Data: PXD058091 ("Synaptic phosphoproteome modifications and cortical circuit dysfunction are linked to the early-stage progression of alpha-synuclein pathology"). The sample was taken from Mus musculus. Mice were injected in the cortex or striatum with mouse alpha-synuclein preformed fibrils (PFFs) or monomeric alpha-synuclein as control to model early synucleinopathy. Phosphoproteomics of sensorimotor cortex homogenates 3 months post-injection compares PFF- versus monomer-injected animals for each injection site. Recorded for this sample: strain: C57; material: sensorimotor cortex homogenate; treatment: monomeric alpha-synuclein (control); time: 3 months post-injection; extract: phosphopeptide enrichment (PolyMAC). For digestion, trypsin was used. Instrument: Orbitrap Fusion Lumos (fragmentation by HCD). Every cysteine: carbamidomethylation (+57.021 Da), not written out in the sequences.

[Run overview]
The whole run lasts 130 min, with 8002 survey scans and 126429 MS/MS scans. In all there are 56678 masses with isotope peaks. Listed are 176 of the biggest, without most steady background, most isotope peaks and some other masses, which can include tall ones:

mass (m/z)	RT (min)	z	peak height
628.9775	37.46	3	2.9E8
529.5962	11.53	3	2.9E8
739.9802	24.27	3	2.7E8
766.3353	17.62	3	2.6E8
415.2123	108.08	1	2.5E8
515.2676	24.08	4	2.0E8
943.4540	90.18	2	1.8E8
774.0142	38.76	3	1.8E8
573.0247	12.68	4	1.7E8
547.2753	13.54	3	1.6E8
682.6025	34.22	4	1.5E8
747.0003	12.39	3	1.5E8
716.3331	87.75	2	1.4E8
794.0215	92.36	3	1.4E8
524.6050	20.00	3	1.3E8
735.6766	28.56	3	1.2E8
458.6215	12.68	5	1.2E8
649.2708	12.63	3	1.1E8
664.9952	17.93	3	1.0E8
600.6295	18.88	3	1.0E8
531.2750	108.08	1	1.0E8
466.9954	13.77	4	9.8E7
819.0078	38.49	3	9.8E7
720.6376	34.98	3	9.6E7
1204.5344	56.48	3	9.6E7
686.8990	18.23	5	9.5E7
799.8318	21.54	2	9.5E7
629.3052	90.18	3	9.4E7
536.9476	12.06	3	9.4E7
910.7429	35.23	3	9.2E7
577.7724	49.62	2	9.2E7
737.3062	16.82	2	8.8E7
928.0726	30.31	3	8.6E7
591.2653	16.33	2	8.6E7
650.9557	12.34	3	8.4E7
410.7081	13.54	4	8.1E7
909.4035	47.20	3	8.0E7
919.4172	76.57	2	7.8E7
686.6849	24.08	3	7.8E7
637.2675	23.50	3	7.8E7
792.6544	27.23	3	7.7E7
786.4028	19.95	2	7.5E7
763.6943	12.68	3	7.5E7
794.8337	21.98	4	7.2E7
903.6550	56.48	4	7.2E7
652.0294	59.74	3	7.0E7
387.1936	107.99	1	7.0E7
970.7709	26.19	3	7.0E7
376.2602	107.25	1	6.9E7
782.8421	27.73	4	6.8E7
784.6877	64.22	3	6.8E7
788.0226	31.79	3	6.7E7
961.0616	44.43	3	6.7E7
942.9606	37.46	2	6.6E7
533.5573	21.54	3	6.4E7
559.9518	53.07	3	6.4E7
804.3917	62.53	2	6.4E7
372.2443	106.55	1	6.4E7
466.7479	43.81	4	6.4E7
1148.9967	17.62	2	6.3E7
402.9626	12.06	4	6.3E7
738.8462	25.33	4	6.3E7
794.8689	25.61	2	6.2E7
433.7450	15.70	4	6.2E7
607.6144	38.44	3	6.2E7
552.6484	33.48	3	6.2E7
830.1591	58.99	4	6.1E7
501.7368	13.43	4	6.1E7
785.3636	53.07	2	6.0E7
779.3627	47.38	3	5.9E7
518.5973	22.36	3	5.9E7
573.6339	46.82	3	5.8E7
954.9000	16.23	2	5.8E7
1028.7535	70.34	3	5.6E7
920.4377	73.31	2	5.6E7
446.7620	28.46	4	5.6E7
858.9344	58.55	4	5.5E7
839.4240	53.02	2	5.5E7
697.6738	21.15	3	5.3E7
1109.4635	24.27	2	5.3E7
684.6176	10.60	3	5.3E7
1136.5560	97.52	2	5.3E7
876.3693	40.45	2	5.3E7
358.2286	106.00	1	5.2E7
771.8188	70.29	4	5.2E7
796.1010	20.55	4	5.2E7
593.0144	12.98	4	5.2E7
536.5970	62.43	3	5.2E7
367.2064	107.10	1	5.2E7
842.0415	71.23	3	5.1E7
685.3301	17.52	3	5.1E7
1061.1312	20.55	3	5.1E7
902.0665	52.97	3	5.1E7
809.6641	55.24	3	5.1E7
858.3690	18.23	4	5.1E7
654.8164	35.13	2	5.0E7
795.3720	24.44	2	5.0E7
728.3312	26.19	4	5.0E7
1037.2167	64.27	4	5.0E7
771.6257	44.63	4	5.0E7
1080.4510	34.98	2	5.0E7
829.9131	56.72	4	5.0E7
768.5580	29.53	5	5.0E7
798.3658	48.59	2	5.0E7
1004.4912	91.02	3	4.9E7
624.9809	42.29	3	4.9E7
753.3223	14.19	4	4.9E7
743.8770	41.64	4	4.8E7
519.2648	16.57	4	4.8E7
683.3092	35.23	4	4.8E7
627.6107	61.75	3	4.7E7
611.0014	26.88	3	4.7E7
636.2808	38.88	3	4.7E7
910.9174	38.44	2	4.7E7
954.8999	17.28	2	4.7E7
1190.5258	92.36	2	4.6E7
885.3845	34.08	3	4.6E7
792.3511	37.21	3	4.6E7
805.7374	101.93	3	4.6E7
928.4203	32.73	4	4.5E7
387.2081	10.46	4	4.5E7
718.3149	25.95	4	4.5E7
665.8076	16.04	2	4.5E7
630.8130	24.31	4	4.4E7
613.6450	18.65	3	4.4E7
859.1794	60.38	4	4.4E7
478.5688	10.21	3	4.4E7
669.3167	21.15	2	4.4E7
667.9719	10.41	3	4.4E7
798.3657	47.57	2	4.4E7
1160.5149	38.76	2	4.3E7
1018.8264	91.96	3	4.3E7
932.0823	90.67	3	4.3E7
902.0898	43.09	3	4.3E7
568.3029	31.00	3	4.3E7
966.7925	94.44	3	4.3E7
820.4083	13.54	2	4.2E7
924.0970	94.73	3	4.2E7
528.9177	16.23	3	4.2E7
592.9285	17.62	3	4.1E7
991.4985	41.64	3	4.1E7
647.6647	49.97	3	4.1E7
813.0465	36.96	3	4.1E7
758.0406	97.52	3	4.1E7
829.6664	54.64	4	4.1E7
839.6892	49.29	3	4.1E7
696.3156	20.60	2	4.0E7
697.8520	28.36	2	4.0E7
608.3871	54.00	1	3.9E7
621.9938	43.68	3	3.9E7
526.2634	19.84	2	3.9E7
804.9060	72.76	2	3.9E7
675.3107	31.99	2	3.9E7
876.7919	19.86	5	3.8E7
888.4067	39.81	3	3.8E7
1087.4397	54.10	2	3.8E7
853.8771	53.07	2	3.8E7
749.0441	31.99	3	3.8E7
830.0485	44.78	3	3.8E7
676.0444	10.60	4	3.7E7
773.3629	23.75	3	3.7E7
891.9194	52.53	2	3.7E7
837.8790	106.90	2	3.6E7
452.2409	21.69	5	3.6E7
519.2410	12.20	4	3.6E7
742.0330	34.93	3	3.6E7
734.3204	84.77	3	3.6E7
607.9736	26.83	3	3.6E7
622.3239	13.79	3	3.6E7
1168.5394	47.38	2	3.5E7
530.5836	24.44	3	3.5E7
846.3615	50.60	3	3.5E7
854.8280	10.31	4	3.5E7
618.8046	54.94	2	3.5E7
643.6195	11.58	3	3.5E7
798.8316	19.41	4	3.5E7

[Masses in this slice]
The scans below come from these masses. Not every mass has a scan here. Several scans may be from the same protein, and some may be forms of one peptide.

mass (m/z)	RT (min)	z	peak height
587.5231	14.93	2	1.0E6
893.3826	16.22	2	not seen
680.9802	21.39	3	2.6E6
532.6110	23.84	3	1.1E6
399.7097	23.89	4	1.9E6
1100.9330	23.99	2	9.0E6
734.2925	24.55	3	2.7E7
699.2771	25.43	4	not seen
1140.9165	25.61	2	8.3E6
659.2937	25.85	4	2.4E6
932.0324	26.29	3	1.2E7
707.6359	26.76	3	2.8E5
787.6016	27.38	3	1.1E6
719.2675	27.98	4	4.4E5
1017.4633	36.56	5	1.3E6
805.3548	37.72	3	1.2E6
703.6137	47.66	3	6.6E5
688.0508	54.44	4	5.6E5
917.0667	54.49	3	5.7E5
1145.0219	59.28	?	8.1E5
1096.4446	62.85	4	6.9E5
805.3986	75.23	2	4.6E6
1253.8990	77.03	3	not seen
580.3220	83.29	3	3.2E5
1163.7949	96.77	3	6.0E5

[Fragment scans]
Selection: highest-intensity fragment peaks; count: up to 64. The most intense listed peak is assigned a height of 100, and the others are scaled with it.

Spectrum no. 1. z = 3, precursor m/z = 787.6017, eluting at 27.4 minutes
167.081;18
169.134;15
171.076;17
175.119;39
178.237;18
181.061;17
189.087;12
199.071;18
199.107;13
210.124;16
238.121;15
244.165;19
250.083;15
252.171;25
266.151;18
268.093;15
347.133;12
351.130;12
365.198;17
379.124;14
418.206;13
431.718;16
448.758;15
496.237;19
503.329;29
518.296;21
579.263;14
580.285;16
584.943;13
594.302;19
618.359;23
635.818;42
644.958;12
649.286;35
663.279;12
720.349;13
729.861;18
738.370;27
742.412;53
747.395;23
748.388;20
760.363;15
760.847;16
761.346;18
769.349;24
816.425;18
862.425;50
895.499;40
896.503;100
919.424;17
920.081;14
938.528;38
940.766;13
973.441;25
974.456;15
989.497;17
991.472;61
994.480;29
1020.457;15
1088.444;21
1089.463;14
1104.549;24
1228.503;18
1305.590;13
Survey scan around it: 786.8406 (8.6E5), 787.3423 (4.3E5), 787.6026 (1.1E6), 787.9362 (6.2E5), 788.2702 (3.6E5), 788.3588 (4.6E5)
Sequence: ES[+79.9663]SES[+79.9663]T[+79.9663]NTT[+79.9663]IEDEDTKVR, 15%; ES[+79.9663]S[+79.9663]ES[+79.9663]T[+79.9663]NTTIEDEDTKVR, 15%; ES[+79.9663]S[+79.9663]ES[+79.9663]TNTT[+79.9663]IEDEDTKVR, 10%; ESS[+79.9663]ES[+79.9663]T[+79.9663]NTT[+79.9663]IEDEDTKVR, 10%
Positional isomers that this scan does not fully resolve.
From: Calcium/calmodulin-dependent protein kinase type II subunit alpha (Camk2a, P11798), if the peptide is right
Matched peaks, taking the likeliest candidate: 175.119 -> y1+, 199.071 -> b2-H3PO4+, 252.171 -> y4++, 365.198 -> y6-H2O++, 431.718 -> y7++, 496.237 -> y8++, 503.329 -> y4+, 594.302 -> y10-H3PO4++, 618.359 -> y5+, 747.395 -> y6+, 862.425 -> y7+, 973.441 -> y8-H2O+, 974.456 -> y8-NH3+, 991.472 -> y8+, 1104.549 -> y9+

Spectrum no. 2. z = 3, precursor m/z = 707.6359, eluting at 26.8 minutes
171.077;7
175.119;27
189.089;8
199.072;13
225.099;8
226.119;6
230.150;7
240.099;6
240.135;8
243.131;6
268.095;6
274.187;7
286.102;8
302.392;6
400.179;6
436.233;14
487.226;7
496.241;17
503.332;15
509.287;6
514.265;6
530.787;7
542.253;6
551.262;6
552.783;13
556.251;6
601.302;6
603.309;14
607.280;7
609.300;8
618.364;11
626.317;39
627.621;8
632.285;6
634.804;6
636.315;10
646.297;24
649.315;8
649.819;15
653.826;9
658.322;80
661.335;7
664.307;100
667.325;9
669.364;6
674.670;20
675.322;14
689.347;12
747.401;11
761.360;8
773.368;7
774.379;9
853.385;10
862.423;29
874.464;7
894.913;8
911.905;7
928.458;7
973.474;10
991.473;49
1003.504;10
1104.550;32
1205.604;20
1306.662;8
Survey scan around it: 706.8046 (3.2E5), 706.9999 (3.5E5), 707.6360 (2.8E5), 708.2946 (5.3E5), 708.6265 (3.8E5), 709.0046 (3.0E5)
Sequence: ES[+79.9663]SESTNTTIEDEDTKVR, 35%; ESSES[+79.9663]TNTTIEDEDTKVR, 30%; ESS[+79.9663]ESTNTTIEDEDTKVR, 25%; ESSEST[+79.9663]NTTIEDEDTKVR, 10%
Positional isomers that this scan does not fully resolve.
From: Calcium/calmodulin-dependent protein kinase type II subunit alpha (Camk2a, P11798)
Matched peaks, taking the likeliest candidate: 175.119 -> y1+, 199.072 -> b2-H3PO4+, 274.187 -> y2+, 286.102 -> b3-H3PO4+, 487.226 -> y8-H2O++, 496.241 -> y8++, 503.332 -> y4+, 552.783 -> y9++, 603.309 -> y10++, 618.364 -> y5+, 653.826 -> y11++, 747.401 -> y6+, 761.360 -> y13++, 862.423 -> y7+, 973.474 -> y8-H2O+, 991.473 -> y8+, 1104.550 -> y9+, 1205.604 -> y10+, 1306.662 -> y11+

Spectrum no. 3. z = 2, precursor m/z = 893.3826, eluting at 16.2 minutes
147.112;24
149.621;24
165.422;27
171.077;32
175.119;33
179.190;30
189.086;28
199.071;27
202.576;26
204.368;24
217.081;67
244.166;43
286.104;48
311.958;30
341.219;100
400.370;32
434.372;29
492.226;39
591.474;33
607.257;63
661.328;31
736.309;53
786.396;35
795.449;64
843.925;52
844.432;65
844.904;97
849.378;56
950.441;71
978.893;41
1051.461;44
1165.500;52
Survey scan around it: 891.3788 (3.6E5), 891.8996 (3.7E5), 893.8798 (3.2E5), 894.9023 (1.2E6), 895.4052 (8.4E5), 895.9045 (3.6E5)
Sequence: ESSESTNTTIEDEDTK, 99%
From: Calcium/calmodulin-dependent protein kinase type II subunit alpha (Camk2a, P11798)
Matched peaks: 147.112 -> y1+, 189.086 -> a2+, 199.071 -> b2-H2O+, 217.081 -> b2+, 286.104 -> b3-H2O+, 492.226 -> y4+, 607.257 -> y5+, 736.309 -> y6+, 849.378 -> y7+, 950.441 -> y8+, 1051.461 -> y9+, 1165.500 -> y10+

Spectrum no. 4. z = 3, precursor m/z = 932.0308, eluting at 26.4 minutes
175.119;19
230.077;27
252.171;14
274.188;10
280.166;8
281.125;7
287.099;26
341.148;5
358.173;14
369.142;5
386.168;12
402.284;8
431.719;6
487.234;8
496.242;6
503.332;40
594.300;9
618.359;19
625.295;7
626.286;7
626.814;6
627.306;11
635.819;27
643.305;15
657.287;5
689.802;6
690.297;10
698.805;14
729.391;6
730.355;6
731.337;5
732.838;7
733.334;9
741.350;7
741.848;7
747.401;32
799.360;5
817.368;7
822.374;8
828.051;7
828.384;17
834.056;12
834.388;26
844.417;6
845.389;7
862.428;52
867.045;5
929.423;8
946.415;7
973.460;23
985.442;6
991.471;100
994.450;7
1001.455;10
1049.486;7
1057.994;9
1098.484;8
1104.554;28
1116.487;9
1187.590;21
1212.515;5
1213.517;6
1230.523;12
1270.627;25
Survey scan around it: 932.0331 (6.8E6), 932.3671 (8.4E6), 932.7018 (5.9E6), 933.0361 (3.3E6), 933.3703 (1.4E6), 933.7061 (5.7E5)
Sequence: NDGVKESSES[+79.9663]TNT[+79.9663]T[+79.9663]IEDEDTKVR, 50%; NDGVKESSEST[+79.9663]NT[+79.9663]T[+79.9663]IEDEDTKVR, 25%; NDGVKESSES[+79.9663]T[+79.9663]NTT[+79.9663]IEDEDTKVR, 15%
Positional isomers that this scan does not fully resolve.
From: Calcium/calmodulin-dependent protein kinase type II subunit alpha (Camk2a, P11798)
Matched peaks, taking the likeliest candidate: 175.119 -> y1+, 230.077 -> b2+, 252.171 -> y4++, 274.188 -> y2+, 287.099 -> b3+, 358.173 -> a4+, 369.142 -> b4-NH3+, 386.168 -> b4+, 402.284 -> y3+, 431.719 -> y7++, 487.234 -> y8-H2O++, 496.242 -> y8++, 503.332 -> y4+, 594.300 -> y10-H3PO4++, 618.359 -> y5+, 625.295 -> b6-H2O+, 626.286 -> b6-NH3+, 643.305 -> b6+, 729.391 -> y6-H2O+, 747.401 -> y6+, 799.360 -> b8-H2O+, 817.368 -> b8+, 844.417 -> y7-H2O+, 862.428 -> y7+, 946.415 -> b9+, 973.460 -> y8-H2O+, 991.471 -> y8+, 1104.554 -> y9+, 1116.487 -> b11-H3PO4+, 1187.590 -> y10-H3PO4+, 1230.523 -> b12-H3PO4+

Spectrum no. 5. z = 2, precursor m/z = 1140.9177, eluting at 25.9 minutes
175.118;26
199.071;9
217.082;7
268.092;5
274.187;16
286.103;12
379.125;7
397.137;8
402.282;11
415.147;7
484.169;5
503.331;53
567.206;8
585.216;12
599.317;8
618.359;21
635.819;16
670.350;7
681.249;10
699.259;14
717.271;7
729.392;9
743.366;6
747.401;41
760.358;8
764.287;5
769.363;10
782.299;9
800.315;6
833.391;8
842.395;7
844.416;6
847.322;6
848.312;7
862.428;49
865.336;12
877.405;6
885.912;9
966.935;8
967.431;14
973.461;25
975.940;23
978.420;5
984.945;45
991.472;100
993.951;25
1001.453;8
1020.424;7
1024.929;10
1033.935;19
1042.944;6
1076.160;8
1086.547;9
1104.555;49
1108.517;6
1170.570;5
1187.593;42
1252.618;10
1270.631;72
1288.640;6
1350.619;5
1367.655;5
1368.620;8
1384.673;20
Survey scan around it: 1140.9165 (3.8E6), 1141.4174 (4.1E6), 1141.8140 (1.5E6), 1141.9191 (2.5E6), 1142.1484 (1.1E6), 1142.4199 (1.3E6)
Sequence: ESS[+79.9663]ES[+79.9663]TNTT[+79.9663]IEDEDTKVR, 30%; ESSES[+79.9663]T[+79.9663]NTT[+79.9663]IEDEDTKVR, 25%; ESS[+79.9663]EST[+79.9663]NTT[+79.9663]IEDEDTKVR, 20%; ESSES[+79.9663]TNT[+79.9663]T[+79.9663]IEDEDTKVR, 5%
Positional isomers that this scan does not fully resolve.
From: Calcium/calmodulin-dependent protein kinase type II subunit alpha (Camk2a, P11798), if the peptide is right
Matched peaks, taking the likeliest candidate: 175.118 -> y1+, 199.071 -> b2-H2O+, 217.082 -> b2+, 274.187 -> y2+, 286.103 -> b3-H3PO4+, 402.282 -> y3+, 415.147 -> b4-H3PO4+, 503.331 -> y4+, 618.359 -> y5+, 729.392 -> y6-H2O+, 747.401 -> y6+, 844.416 -> y7-H2O+, 862.428 -> y7+, 973.461 -> y8-H2O+, 991.472 -> y8+, 1086.547 -> y9-H2O+, 1104.555 -> y9+, 1187.593 -> y10-H3PO4+, 1288.640 -> y11-H3PO4+

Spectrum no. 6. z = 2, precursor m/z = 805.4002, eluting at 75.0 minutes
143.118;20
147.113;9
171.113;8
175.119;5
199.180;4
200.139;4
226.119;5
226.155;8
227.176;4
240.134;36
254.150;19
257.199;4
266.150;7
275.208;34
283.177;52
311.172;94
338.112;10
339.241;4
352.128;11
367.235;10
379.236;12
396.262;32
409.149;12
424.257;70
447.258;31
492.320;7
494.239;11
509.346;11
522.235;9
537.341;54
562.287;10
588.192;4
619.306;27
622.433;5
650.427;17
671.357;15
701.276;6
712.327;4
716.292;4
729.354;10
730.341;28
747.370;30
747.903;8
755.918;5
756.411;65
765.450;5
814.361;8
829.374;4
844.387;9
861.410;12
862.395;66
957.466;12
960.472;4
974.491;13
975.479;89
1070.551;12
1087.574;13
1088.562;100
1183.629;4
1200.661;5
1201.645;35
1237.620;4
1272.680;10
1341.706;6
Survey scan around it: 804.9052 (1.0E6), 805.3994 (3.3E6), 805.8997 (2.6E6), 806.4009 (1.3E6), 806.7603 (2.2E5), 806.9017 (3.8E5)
Sequence: S[+79.9663]LQILNAQITDTGR, 30%
From: Hemicentin-1 (Hmcn1, D3YXG0), if the peptide is right
Matched peaks: 175.119 -> y1+, 199.180 -> int. IL-CO, 227.176 -> int. IL, 311.172 -> b3-H3PO4+, 409.149 -> b3+, 424.257 -> b4-H3PO4+, 494.239 -> a4+, 522.235 -> b4+, 537.341 -> b5-H3PO4+, 756.411 -> parent-H3PO4++, 957.466 -> y9-H2O+, 975.479 -> y9+, 1070.551 -> y10-H2O+, 1088.562 -> y10+, 1183.629 -> y11-H2O+, 1201.645 -> y11+

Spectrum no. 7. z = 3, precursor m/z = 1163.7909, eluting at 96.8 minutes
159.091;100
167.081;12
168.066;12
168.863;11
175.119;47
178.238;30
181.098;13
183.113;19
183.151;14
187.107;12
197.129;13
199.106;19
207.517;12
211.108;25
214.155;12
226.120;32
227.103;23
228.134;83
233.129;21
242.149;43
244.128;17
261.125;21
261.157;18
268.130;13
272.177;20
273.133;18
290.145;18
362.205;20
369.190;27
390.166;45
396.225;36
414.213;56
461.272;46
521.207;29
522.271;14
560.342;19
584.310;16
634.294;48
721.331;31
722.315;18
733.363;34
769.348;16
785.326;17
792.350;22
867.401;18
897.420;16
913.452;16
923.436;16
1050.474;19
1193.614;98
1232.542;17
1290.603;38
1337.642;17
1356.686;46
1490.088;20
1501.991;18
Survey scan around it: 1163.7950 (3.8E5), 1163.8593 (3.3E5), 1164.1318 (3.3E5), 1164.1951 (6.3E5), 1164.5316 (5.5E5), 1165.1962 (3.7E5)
Sequence: no reliable match

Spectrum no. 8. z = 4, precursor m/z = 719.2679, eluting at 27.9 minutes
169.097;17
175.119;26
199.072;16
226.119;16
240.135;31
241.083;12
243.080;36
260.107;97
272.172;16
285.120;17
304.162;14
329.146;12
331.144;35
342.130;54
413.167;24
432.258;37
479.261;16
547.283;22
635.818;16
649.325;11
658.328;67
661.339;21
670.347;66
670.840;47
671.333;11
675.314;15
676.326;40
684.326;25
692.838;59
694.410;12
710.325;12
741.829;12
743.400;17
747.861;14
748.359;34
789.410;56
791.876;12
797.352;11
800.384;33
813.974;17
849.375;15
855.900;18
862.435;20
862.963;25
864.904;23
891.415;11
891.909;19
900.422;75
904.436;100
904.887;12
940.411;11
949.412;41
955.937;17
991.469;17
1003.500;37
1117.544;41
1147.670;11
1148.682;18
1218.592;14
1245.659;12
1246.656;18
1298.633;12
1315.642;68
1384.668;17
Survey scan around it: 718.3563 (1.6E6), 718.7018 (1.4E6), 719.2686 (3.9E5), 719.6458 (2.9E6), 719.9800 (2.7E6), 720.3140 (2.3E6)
Sequence: unknown

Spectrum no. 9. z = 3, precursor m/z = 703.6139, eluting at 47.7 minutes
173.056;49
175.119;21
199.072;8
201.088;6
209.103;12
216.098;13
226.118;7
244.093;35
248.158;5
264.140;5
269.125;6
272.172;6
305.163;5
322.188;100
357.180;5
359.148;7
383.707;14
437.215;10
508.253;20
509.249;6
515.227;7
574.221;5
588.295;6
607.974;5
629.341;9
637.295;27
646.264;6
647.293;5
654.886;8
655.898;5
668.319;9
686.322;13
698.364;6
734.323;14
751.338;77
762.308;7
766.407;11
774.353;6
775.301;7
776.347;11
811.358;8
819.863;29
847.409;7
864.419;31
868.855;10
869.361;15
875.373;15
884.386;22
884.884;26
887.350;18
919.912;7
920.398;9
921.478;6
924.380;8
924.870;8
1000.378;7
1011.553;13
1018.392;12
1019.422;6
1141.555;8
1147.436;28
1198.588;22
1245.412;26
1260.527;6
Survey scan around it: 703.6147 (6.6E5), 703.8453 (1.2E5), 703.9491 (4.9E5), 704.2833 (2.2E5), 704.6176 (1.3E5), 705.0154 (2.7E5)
Sequence: DGAESSRDS[+79.9663]MEINEADFR, 65%; DGAESS[+79.9663]RDSMEINEADFR, 35%
Positional isomers that this scan does not fully resolve.
From: Brefeldin A-inhibited guanine nucleotide-exchange protein 3 (Arfgef3, Q3UGY8)
Matched peaks, taking the likeliest candidate: 173.056 -> b2+, 175.119 -> y1+, 201.088 -> int. AE, 216.098 -> a3+, 244.093 -> b3+, 305.163 -> y2-NH3+, 322.188 -> y2+, 357.180 -> int. EIN, 437.215 -> y3+, 508.253 -> y4+, 574.221 -> b11-H3PO4++, 637.295 -> y5+, 646.264 -> y16+++, 751.338 -> y6+, 776.347 -> y13-H3PO4++, 819.863 -> y14-H3PO4++, 864.419 -> y7+, 868.855 -> y14++, 869.361 -> y14++ iso1, 884.386 -> y15-H3PO4++, 884.884 -> y15-H3PO4++ iso1, 887.350 -> b9-H3PO4+, 919.912 -> y16-H3PO4++, 924.870 -> y15-NH3++, 1018.392 -> b10-H3PO4+, 1147.436 -> b11-H3PO4+, 1245.412 -> b11+, 1260.527 -> b12-H3PO4+

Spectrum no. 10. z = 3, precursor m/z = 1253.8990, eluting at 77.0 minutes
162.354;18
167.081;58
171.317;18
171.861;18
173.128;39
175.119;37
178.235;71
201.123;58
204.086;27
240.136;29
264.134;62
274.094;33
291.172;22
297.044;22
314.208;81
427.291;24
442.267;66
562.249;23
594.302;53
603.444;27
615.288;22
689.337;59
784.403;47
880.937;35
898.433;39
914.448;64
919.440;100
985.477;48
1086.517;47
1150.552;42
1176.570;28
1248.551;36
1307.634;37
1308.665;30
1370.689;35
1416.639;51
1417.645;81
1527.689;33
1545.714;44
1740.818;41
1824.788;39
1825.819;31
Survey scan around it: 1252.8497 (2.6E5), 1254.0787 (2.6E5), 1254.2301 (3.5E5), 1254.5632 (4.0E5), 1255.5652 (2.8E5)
Sequence: RPYTGNPQYT[+79.9663]YNNWSPPVQSNETSNGYFLER, 40%; RPYTGNPQYTYNNWS[+79.9663]PPVQSNETSNGYFLER, 40%; RPYTGNPQYTY[+79.9663]NNWSPPVQSNETSNGYFLER, 5%
Positional isomers that this scan does not fully resolve.
From: Ubiquitin carboxyl-terminal hydrolase 9X (Usp9x, P70398)
Matched peaks, taking the likeliest candidate: 175.119 -> y1+, 689.337 -> b6+, 784.403 -> y6+, 898.433 -> y7+, 914.448 -> b8+, 919.440 -> y16++, 985.477 -> y8+, 1086.517 -> y9+, 1416.639 -> y12+, 1417.645 -> y12+ iso1, 1740.818 -> y15+

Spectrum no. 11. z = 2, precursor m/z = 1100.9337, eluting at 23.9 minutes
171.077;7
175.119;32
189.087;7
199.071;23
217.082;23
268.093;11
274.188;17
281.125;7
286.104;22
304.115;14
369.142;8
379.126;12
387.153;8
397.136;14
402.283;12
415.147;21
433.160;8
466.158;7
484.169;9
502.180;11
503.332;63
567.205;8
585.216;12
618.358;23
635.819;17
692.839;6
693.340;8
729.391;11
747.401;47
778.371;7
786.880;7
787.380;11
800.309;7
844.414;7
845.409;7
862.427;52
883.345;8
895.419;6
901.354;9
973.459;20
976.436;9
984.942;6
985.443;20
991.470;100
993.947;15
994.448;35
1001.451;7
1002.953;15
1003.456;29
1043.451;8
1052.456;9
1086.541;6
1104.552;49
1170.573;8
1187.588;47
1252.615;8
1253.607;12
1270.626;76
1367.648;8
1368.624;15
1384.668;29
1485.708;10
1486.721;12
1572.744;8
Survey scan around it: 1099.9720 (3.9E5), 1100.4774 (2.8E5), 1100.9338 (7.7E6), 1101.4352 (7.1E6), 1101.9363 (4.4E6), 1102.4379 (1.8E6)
Sequence: ESSESTNT[+79.9663]T[+79.9663]IEDEDTKVR, 35%; ESSES[+79.9663]TNTT[+79.9663]IEDEDTKVR, 30%; ESSEST[+79.9663]NTT[+79.9663]IEDEDTKVR, 25%
Positional isomers that this scan does not fully resolve.
From: Calcium/calmodulin-dependent protein kinase type II subunit alpha (Camk2a, P11798)
Matched peaks, taking the likeliest candidate: 175.119 -> y1+, 189.087 -> a2+, 199.071 -> b2-H2O+, 217.082 -> b2+, 274.188 -> y2+, 286.104 -> b3-H2O+, 304.115 -> b3+, 402.283 -> y3+, 415.147 -> b4-H2O+, 433.160 -> b4+, 502.180 -> b5-H2O+, 503.332 -> y4+, 618.358 -> y5+, 729.391 -> y6-H2O+, 747.401 -> y6+, 844.414 -> y7-H2O+, 845.409 -> y7-NH3+, 862.427 -> y7+, 973.459 -> y8-H2O+, 991.470 -> y8+, 1086.541 -> y9-H2O+, 1104.552 -> y9+, 1187.588 -> y10-H3PO4+

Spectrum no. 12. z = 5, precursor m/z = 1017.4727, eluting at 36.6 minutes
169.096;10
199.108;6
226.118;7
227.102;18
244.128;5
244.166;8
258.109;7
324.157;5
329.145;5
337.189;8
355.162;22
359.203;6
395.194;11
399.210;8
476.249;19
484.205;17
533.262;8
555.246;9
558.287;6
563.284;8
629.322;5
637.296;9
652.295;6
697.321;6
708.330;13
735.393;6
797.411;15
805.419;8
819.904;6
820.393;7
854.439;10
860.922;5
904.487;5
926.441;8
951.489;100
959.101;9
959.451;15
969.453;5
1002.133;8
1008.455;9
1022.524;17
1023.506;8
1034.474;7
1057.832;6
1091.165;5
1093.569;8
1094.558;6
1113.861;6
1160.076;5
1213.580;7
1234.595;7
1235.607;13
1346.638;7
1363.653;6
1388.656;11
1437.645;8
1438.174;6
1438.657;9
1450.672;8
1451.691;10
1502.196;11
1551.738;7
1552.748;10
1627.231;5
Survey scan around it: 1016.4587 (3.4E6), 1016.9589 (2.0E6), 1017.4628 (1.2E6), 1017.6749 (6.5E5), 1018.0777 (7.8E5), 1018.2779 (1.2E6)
Sequence: no peptide assigned

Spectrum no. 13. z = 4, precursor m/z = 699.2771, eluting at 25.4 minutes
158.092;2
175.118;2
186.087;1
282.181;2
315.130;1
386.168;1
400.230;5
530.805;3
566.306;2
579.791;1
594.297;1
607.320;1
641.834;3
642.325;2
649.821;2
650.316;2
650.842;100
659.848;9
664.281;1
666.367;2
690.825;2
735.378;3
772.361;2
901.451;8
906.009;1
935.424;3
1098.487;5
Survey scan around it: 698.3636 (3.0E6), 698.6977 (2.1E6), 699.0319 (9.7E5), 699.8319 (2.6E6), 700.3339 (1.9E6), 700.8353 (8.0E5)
Sequence: unidentified

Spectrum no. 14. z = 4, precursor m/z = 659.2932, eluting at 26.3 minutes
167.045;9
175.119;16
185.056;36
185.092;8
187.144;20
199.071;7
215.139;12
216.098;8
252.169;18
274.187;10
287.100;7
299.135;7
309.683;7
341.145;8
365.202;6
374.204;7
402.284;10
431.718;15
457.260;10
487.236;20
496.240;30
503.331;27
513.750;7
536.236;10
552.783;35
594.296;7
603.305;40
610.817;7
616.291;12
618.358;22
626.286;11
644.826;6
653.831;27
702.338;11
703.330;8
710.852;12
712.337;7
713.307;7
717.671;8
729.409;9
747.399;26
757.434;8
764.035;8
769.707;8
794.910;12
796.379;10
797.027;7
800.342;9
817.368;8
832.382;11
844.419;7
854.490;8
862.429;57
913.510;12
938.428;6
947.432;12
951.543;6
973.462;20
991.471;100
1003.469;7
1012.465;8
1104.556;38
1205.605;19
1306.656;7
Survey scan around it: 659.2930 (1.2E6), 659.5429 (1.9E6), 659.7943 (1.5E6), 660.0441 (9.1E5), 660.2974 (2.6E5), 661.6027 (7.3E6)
Sequence: NDGVKESSES[+79.9663]TNTTIEDEDTKVR, 75%; NDGVKESSEST[+79.9663]NTTIEDEDTKVR, 15%; NDGVKESS[+79.9663]ESTNTTIEDEDTKVR, 5%
Positional isomers that this scan does not fully resolve.
From: Calcium/calmodulin-dependent protein kinase type II subunit alpha (Camk2a, P11798)
Matched peaks, taking the likeliest candidate: 175.119 -> y1+, 187.144 -> int. TI-CO, 215.139 -> int. TI, 216.098 -> int. TN, 252.169 -> y4++, 274.187 -> y2+, 287.100 -> b3+, 309.683 -> y5++, 365.202 -> y6-H2O++, 374.204 -> y6++, 402.284 -> y3+, 431.718 -> y7++, 487.236 -> y8-H2O++, 496.240 -> y8++, 503.331 -> y4+, 552.783 -> y9++, 594.296 -> y10-H2O++, 603.305 -> y10++, 618.358 -> y5+, 626.286 -> b6-NH3+, 644.826 -> y11-H2O++, 653.831 -> y11++, 702.338 -> y12-NH3++, 710.852 -> y12++, 713.307 -> b7-NH3+, 747.399 -> y6+, 800.342 -> b8-NH3+, 817.368 -> b8+, 844.419 -> y7-H2O+, 862.429 -> y7+, 947.432 -> y17-H3PO4++, 973.462 -> y8-H2O+, 991.471 -> y8+, 1104.556 -> y9+, 1205.605 -> y10+, 1306.656 -> y11+

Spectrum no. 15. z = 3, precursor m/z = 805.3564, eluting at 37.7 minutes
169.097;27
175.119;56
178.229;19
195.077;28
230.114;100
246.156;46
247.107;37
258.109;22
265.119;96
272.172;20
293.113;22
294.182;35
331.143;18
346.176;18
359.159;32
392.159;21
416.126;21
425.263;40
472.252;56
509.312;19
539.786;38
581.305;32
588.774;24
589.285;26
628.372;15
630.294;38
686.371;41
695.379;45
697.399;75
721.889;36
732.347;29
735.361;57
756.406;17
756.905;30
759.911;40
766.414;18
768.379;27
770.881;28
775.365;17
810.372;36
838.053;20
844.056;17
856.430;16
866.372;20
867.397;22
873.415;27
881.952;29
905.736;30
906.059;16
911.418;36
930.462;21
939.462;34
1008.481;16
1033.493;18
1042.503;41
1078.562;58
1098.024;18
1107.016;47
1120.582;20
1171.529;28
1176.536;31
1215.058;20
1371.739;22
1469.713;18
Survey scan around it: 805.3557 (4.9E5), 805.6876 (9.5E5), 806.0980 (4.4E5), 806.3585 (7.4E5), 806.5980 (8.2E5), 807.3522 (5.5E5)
Sequence: TQESCGIAPLT[+79.9663]PSQS[+79.9663]PKPEAR, 95%
From: Heat shock 70 kDa protein 12B (Hspa12b, Q9CZJ2)
Matched peaks: 175.119 -> y1+, 230.114 -> b2+, 246.156 -> y2+, 331.143 -> int. CGI, 359.159 -> b3+, 392.159 -> int. PLT[+79.9663], 472.252 -> y4+, 539.786 -> y10-H3PO4++, 588.774 -> y10++, 630.294 -> y11-H3PO4++, 697.399 -> y6+, 735.361 -> y13-H3PO4++, 766.414 -> y7-H3PO4+, 770.881 -> y14-H3PO4++, 867.397 -> y15-H2O++, 1078.562 -> y10-H3PO4+, 1176.536 -> y10+, 1469.713 -> y13-H3PO4+

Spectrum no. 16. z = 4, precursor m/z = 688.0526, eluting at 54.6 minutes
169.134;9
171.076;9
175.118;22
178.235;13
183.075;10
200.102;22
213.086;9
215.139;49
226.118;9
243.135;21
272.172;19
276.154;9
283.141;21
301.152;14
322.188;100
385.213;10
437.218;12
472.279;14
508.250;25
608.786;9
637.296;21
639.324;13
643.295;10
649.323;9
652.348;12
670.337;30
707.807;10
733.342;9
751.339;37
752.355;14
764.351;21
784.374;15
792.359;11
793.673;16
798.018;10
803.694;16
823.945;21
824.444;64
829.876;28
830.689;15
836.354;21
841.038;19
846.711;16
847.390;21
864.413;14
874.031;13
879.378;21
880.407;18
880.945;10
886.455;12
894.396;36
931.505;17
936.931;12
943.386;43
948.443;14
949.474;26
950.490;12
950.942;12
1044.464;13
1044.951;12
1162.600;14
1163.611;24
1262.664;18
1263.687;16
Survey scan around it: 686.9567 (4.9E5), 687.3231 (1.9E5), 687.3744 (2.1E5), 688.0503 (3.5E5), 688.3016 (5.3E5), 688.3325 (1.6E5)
Sequence: LEELRDGAES[+79.9663]SRDSMEINEADFR, 45%; LEELRDGAESS[+79.9663]RDSMEINEADFR, 30%; LEELRDGAESSRDS[+79.9663]MEINEADFR, 25%
Positional isomers that this scan does not fully resolve.
From: Brefeldin A-inhibited guanine nucleotide-exchange protein 3 (Arfgef3, Q3UGY8)
Matched peaks, taking the likeliest candidate: 175.118 -> y1+, 215.139 -> a2+, 243.135 -> b2+, 322.188 -> y2+, 437.218 -> y3+, 508.250 -> y4+, 637.296 -> y5+, 751.339 -> y6+, 764.351 -> b14-H3PO4++, 829.876 -> b15-H3PO4++, 836.354 -> y21+++, 847.390 -> y7-NH3+, 864.413 -> y7+, 879.378 -> y22+++, 894.396 -> b16-H3PO4++, 943.386 -> b16++, 950.942 -> b17-H3PO4++

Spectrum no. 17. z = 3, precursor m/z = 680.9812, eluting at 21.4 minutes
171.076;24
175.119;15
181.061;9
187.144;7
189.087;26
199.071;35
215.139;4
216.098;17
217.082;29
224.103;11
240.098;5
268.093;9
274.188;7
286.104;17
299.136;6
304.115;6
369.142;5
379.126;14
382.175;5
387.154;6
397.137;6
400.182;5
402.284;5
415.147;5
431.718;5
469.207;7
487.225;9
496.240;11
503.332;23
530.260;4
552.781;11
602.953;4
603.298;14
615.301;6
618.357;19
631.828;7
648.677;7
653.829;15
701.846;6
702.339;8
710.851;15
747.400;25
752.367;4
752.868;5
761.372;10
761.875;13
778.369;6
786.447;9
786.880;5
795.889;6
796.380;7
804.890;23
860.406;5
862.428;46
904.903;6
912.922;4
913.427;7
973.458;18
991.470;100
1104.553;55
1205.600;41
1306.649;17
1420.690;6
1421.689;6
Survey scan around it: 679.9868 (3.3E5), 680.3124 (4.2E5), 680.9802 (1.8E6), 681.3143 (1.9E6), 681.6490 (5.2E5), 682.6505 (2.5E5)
Compared with scan 3, the neutral mass is about 255.17 Da heavier. Recurring here: scan 3's b2+. Shifted by that mass: scan 3's y1+ to 402.284 (y3+ here), y4+ to 747.400 (y6+ here), y5+ to 862.428 (y7+ here), y6+ to 991.470 (y8+ here), y7+ to 1104.553 (y9+ here).
Sequence: ESSESTNTTIEDEDTKVR, 99%
From: Calcium/calmodulin-dependent protein kinase type II subunit alpha (Camk2a, P11798)
Matched peaks: 175.119 -> y1+, 187.144 -> int. TI-CO, 189.087 -> a2+, 199.071 -> b2-H2O+, 215.139 -> int. TI, 216.098 -> int. TN, 217.082 -> b2+, 274.188 -> y2+, 286.104 -> b3-H2O+, 304.115 -> b3+, 402.284 -> y3+, 415.147 -> b4-H2O+, 431.718 -> y7++, 496.240 -> y8++, 503.332 -> y4+, 552.781 -> y9++, 618.357 -> y5+, 653.829 -> y11++, 701.846 -> y12-H2O++, 702.339 -> y12-NH3++, 710.851 -> y12++, 747.400 -> y6+, 752.367 -> y13-H2O++, 752.868 -> y13-NH3++, 761.372 -> y13++, 761.875 -> y13++ iso1, 795.889 -> y14-H2O++, 796.380 -> y14-NH3++, 804.890 -> y14++, 860.406 -> y15-H2O++, 862.428 -> y7+, 912.922 -> y16++, 913.427 -> y16++ iso1, 973.458 -> y8-H2O+, 991.470 -> y8+, 1104.553 -> y9+, 1205.600 -> y10+, 1306.649 -> y11+, 1420.690 -> y12+, 1421.689 -> y12+ iso1

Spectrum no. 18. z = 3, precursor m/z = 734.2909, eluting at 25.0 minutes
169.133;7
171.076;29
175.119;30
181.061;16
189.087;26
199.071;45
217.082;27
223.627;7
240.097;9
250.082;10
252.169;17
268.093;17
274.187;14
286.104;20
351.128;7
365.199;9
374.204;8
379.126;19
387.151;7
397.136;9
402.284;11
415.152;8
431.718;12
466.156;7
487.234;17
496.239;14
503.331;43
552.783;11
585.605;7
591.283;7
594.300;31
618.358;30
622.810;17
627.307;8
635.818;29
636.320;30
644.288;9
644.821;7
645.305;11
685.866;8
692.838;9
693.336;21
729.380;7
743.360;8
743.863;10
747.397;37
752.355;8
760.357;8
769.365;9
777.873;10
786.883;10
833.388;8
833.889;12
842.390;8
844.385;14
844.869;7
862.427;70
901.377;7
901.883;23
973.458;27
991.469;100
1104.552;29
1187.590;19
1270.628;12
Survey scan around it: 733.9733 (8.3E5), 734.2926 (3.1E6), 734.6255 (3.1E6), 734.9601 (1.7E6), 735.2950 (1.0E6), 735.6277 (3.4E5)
Sequence: ESS[+79.9663]ESTNTT[+79.9663]IEDEDTKVR, 45%; ES[+79.9663]SESTNTT[+79.9663]IEDEDTKVR, 25%; ESSES[+79.9663]TNTT[+79.9663]IEDEDTKVR, 15%; ESSEST[+79.9663]NTT[+79.9663]IEDEDTKVR, 5%
Positional isomers that this scan does not fully resolve.
From: Calcium/calmodulin-dependent protein kinase type II subunit alpha (Camk2a, P11798)
Matched peaks, taking the likeliest candidate: 175.119 -> y1+, 189.087 -> a2+, 199.071 -> b2-H2O+, 217.082 -> b2+, 252.169 -> y4++, 274.187 -> y2+, 286.104 -> b3-H3PO4+, 365.199 -> y6-H2O++, 374.204 -> y6++, 402.284 -> y3+, 431.718 -> y7++, 487.234 -> y8-H2O++, 496.239 -> y8++, 503.331 -> y4+, 552.783 -> y9++, 594.300 -> y10-H3PO4++, 618.358 -> y5+, 644.821 -> y11-H3PO4++, 747.397 -> y6+, 844.869 -> y14++, 862.427 -> y7+, 973.458 -> y8-H2O+, 991.469 -> y8+, 1104.552 -> y9+, 1187.590 -> y10-H3PO4+

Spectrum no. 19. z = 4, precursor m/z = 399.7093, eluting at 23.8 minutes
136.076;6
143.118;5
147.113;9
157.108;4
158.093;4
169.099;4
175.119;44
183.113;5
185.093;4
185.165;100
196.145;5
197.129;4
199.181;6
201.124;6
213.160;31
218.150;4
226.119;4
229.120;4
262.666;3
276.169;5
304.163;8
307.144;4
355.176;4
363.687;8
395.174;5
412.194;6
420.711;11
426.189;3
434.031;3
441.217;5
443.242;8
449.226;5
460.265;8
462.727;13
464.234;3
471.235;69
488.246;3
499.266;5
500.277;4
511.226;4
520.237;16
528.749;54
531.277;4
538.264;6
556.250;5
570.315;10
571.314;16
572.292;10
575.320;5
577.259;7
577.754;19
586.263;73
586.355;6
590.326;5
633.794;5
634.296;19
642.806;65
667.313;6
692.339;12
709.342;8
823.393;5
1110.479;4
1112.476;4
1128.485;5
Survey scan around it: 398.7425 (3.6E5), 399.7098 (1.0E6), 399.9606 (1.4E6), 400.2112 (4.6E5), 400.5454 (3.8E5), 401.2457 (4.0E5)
Sequence: VLVLDDTNHERER, 99%
From: 2',3'-cyclic-nucleotide 3'-phosphodiesterase (Cnp, P16330)
Matched peaks: 157.108 -> y1-H2O+, 158.093 -> y1-NH3+, 175.119 -> y1+, 185.165 -> a2+, 201.124 -> int. LD-CO, 213.160 -> b2+, 229.120 -> int. LD, 304.163 -> y2+, 355.176 -> y5-NH3++, 363.687 -> y5++, 412.194 -> y6-NH3++, 420.711 -> y6++, 443.242 -> y3-NH3+, 460.265 -> y3+, 462.727 -> y7-NH3++, 471.235 -> y7++, 520.237 -> y8-NH3++, 528.749 -> y8++, 577.259 -> y9-H2O++, 577.754 -> y9-NH3++, 586.263 -> y9++, 633.794 -> y10-H2O++, 634.296 -> y10-NH3++, 642.806 -> y10++, 692.339 -> y11++, 709.342 -> y5-NH3+, 823.393 -> y6-NH3+

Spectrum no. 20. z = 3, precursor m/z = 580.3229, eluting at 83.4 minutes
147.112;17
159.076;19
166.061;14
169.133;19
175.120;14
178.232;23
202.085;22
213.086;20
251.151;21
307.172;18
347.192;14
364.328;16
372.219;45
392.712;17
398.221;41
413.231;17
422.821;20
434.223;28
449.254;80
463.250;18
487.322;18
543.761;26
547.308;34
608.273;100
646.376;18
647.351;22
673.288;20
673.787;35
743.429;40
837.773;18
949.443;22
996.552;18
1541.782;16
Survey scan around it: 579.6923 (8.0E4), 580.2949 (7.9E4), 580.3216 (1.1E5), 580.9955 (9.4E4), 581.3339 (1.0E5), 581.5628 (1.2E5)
Sequence: VVVESASINPPLSTTPK, 50%
From: Fer-1-like protein 5 (Fer1l5, P0DM40), if the peptide is right
Matched peaks: 147.112 -> y1+, 372.219 -> y7++, 646.376 -> y6+, 743.429 -> y7+

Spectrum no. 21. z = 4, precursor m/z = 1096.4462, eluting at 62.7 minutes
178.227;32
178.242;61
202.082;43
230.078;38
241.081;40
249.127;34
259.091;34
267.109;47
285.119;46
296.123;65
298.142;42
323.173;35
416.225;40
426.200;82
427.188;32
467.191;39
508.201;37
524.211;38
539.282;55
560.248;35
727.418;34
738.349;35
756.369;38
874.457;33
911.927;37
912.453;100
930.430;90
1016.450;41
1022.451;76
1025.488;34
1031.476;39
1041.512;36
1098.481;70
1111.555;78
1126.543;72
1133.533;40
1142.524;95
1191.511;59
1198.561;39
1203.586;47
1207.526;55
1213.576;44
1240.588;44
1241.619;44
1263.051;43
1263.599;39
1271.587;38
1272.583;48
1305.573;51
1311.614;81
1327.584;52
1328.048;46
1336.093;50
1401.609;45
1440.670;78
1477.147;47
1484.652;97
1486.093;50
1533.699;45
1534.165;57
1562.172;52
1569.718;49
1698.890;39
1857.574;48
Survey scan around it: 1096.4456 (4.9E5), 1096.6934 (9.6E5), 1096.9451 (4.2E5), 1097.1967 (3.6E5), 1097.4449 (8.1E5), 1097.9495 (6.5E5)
Sequence: NST[+79.9663]PS[+79.9663]EPDSGQGPPAEEEEGEEEAAKEEAEAQGVRDHESL selected as M+1, 40%; NST[+79.9663]PSEPDS[+79.9663]GQGPPAEEEEGEEEAAKEEAEAQGVRDHESL selected as M+1, 40%
Positional isomers that this scan does not fully resolve.
From: Hepatoma-derived growth factor (Hdgf, P51859), if the peptide is right
Matched peaks, taking the likeliest candidate: 202.082 -> b2+, 285.119 -> b3-H3PO4+, 298.142 -> int. PAE, 323.173 -> int. GPPA, 738.349 -> y6-H2O+, 756.369 -> y6+, 911.927 -> y17-NH3++, 912.453 -> y8+, 1022.451 -> y28+++, 1111.555 -> y10+, 1133.533 -> y21-H2O++, 1142.524 -> y21++, 1240.588 -> y11+, 1263.051 -> y23-NH3++, 1271.587 -> y23++, 1311.614 -> y12+, 1327.584 -> y24-NH3++, 1336.093 -> y24++, 1440.670 -> y13+, 1484.652 -> y27++, 1569.718 -> y14+

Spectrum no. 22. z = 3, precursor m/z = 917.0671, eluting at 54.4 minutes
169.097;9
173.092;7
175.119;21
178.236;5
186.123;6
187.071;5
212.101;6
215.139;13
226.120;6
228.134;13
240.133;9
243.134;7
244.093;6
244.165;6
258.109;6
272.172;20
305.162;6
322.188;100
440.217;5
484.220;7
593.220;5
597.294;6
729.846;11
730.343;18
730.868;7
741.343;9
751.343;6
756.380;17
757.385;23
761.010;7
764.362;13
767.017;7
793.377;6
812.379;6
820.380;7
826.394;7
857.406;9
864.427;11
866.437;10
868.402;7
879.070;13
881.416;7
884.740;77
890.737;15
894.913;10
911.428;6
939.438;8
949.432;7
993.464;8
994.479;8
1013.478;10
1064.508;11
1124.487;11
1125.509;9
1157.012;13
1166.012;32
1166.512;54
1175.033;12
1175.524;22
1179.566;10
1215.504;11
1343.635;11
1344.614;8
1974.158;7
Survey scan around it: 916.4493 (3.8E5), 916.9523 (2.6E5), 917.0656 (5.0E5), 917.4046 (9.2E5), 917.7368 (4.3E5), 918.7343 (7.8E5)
Sequence: LEELRDGAESSRDS[+79.9663]MEINEADFR, 95%
From: Brefeldin A-inhibited guanine nucleotide-exchange protein 3 (Arfgef3, Q3UGY8)
Matched peaks: 175.119 -> y1+, 215.139 -> a2+, 243.134 -> b2+, 244.093 -> int. DGA, 258.109 -> int. GAE, 305.162 -> y2-NH3+, 322.188 -> y2+, 729.846 -> b13++, 730.343 -> b13++ iso1, 751.343 -> y6+, 756.380 -> b6+, 764.362 -> b14-H3PO4++, 864.427 -> y7+, 866.437 -> b8-H2O+, 993.464 -> y8+, 1013.478 -> b9+, 1124.487 -> y9+, 1343.635 -> b12+

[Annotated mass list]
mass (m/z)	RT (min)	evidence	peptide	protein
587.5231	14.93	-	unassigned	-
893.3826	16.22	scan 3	ESSESTNTTIEDEDTK	Camk2a
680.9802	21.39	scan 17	ESSESTNTTIEDEDTKVR	Camk2a
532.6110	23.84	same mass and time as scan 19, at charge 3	VLVLDDTNHERER	Cnp
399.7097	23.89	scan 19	VLVLDDTNHERER	Cnp
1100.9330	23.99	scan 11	ESSESTNT[+79.9663]T[+79.9663]IEDEDTKVR (site uncertain)	Camk2a
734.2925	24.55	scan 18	ESS[+79.9663]ESTNTT[+79.9663]IEDEDTKVR (site uncertain)	Camk2a
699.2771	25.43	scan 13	unassigned	-
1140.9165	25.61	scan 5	ESS[+79.9663]ES[+79.9663]TNTT[+79.9663]IEDEDTKVR (only a guess)	Camk2a, if the peptide is right
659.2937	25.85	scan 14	NDGVKESSES[+79.9663]TNTTIEDEDTKVR (site uncertain)	Camk2a
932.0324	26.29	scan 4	NDGVKESSES[+79.9663]TNT[+79.9663]T[+79.9663]IEDEDTKVR (site uncertain)	Camk2a
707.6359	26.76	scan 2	ES[+79.9663]SESTNTTIEDEDTKVR (site uncertain)	Camk2a
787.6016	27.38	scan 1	ES[+79.9663]SES[+79.9663]T[+79.9663]NTT[+79.9663]IEDEDTKVR (only a guess)	Camk2a, if the peptide is right
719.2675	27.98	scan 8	unassigned	-
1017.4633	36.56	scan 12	unassigned	-
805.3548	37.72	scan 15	TQESCGIAPLT[+79.9663]PSQS[+79.9663]PKPEAR	Hspa12b
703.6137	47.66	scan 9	DGAESSRDS[+79.9663]MEINEADFR (site uncertain)	Arfgef3
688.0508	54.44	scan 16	LEELRDGAES[+79.9663]SRDSMEINEADFR (site uncertain)	Arfgef3
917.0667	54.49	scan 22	LEELRDGAESSRDS[+79.9663]MEINEADFR	Arfgef3
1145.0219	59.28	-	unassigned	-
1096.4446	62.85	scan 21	NST[+79.9663]PS[+79.9663]EPDSGQGPPAEEEEGEEEAAKEEAEAQGVRDHESL selected as M+1 (only a guess)	Hdgf, if the peptide is right
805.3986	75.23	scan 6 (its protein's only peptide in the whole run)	S[+79.9663]LQILNAQITDTGR (only a guess)	Hmcn1, if the peptide is right (rests on one peptide)
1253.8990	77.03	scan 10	RPYTGNPQYT[+79.9663]YNNWSPPVQSNETSNGYFLER (site uncertain)	Usp9x
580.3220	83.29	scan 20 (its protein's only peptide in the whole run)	VVVESASINPPLSTTPK (only a guess)	Fer1l5, if the peptide is right (rests on one peptide)
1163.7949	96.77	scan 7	unassigned	-

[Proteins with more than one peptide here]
- Scans 2, 3, 4, 11, 14, 17 and 18: 3 peptides of Calcium/calmodulin-dependent protein kinase type II subunit alpha (Camk2a, P11798). These scans cover residues 324-346 of its 478 residues. Scans 1 and 5 may belong here too.
- Scans 9, 16 and 22: 2 peptides of Brefeldin A-inhibited guanine nucleotide-exchange protein 3 (Arfgef3, Q3UGY8). These scans cover residues 458-480 of its 2170 residues.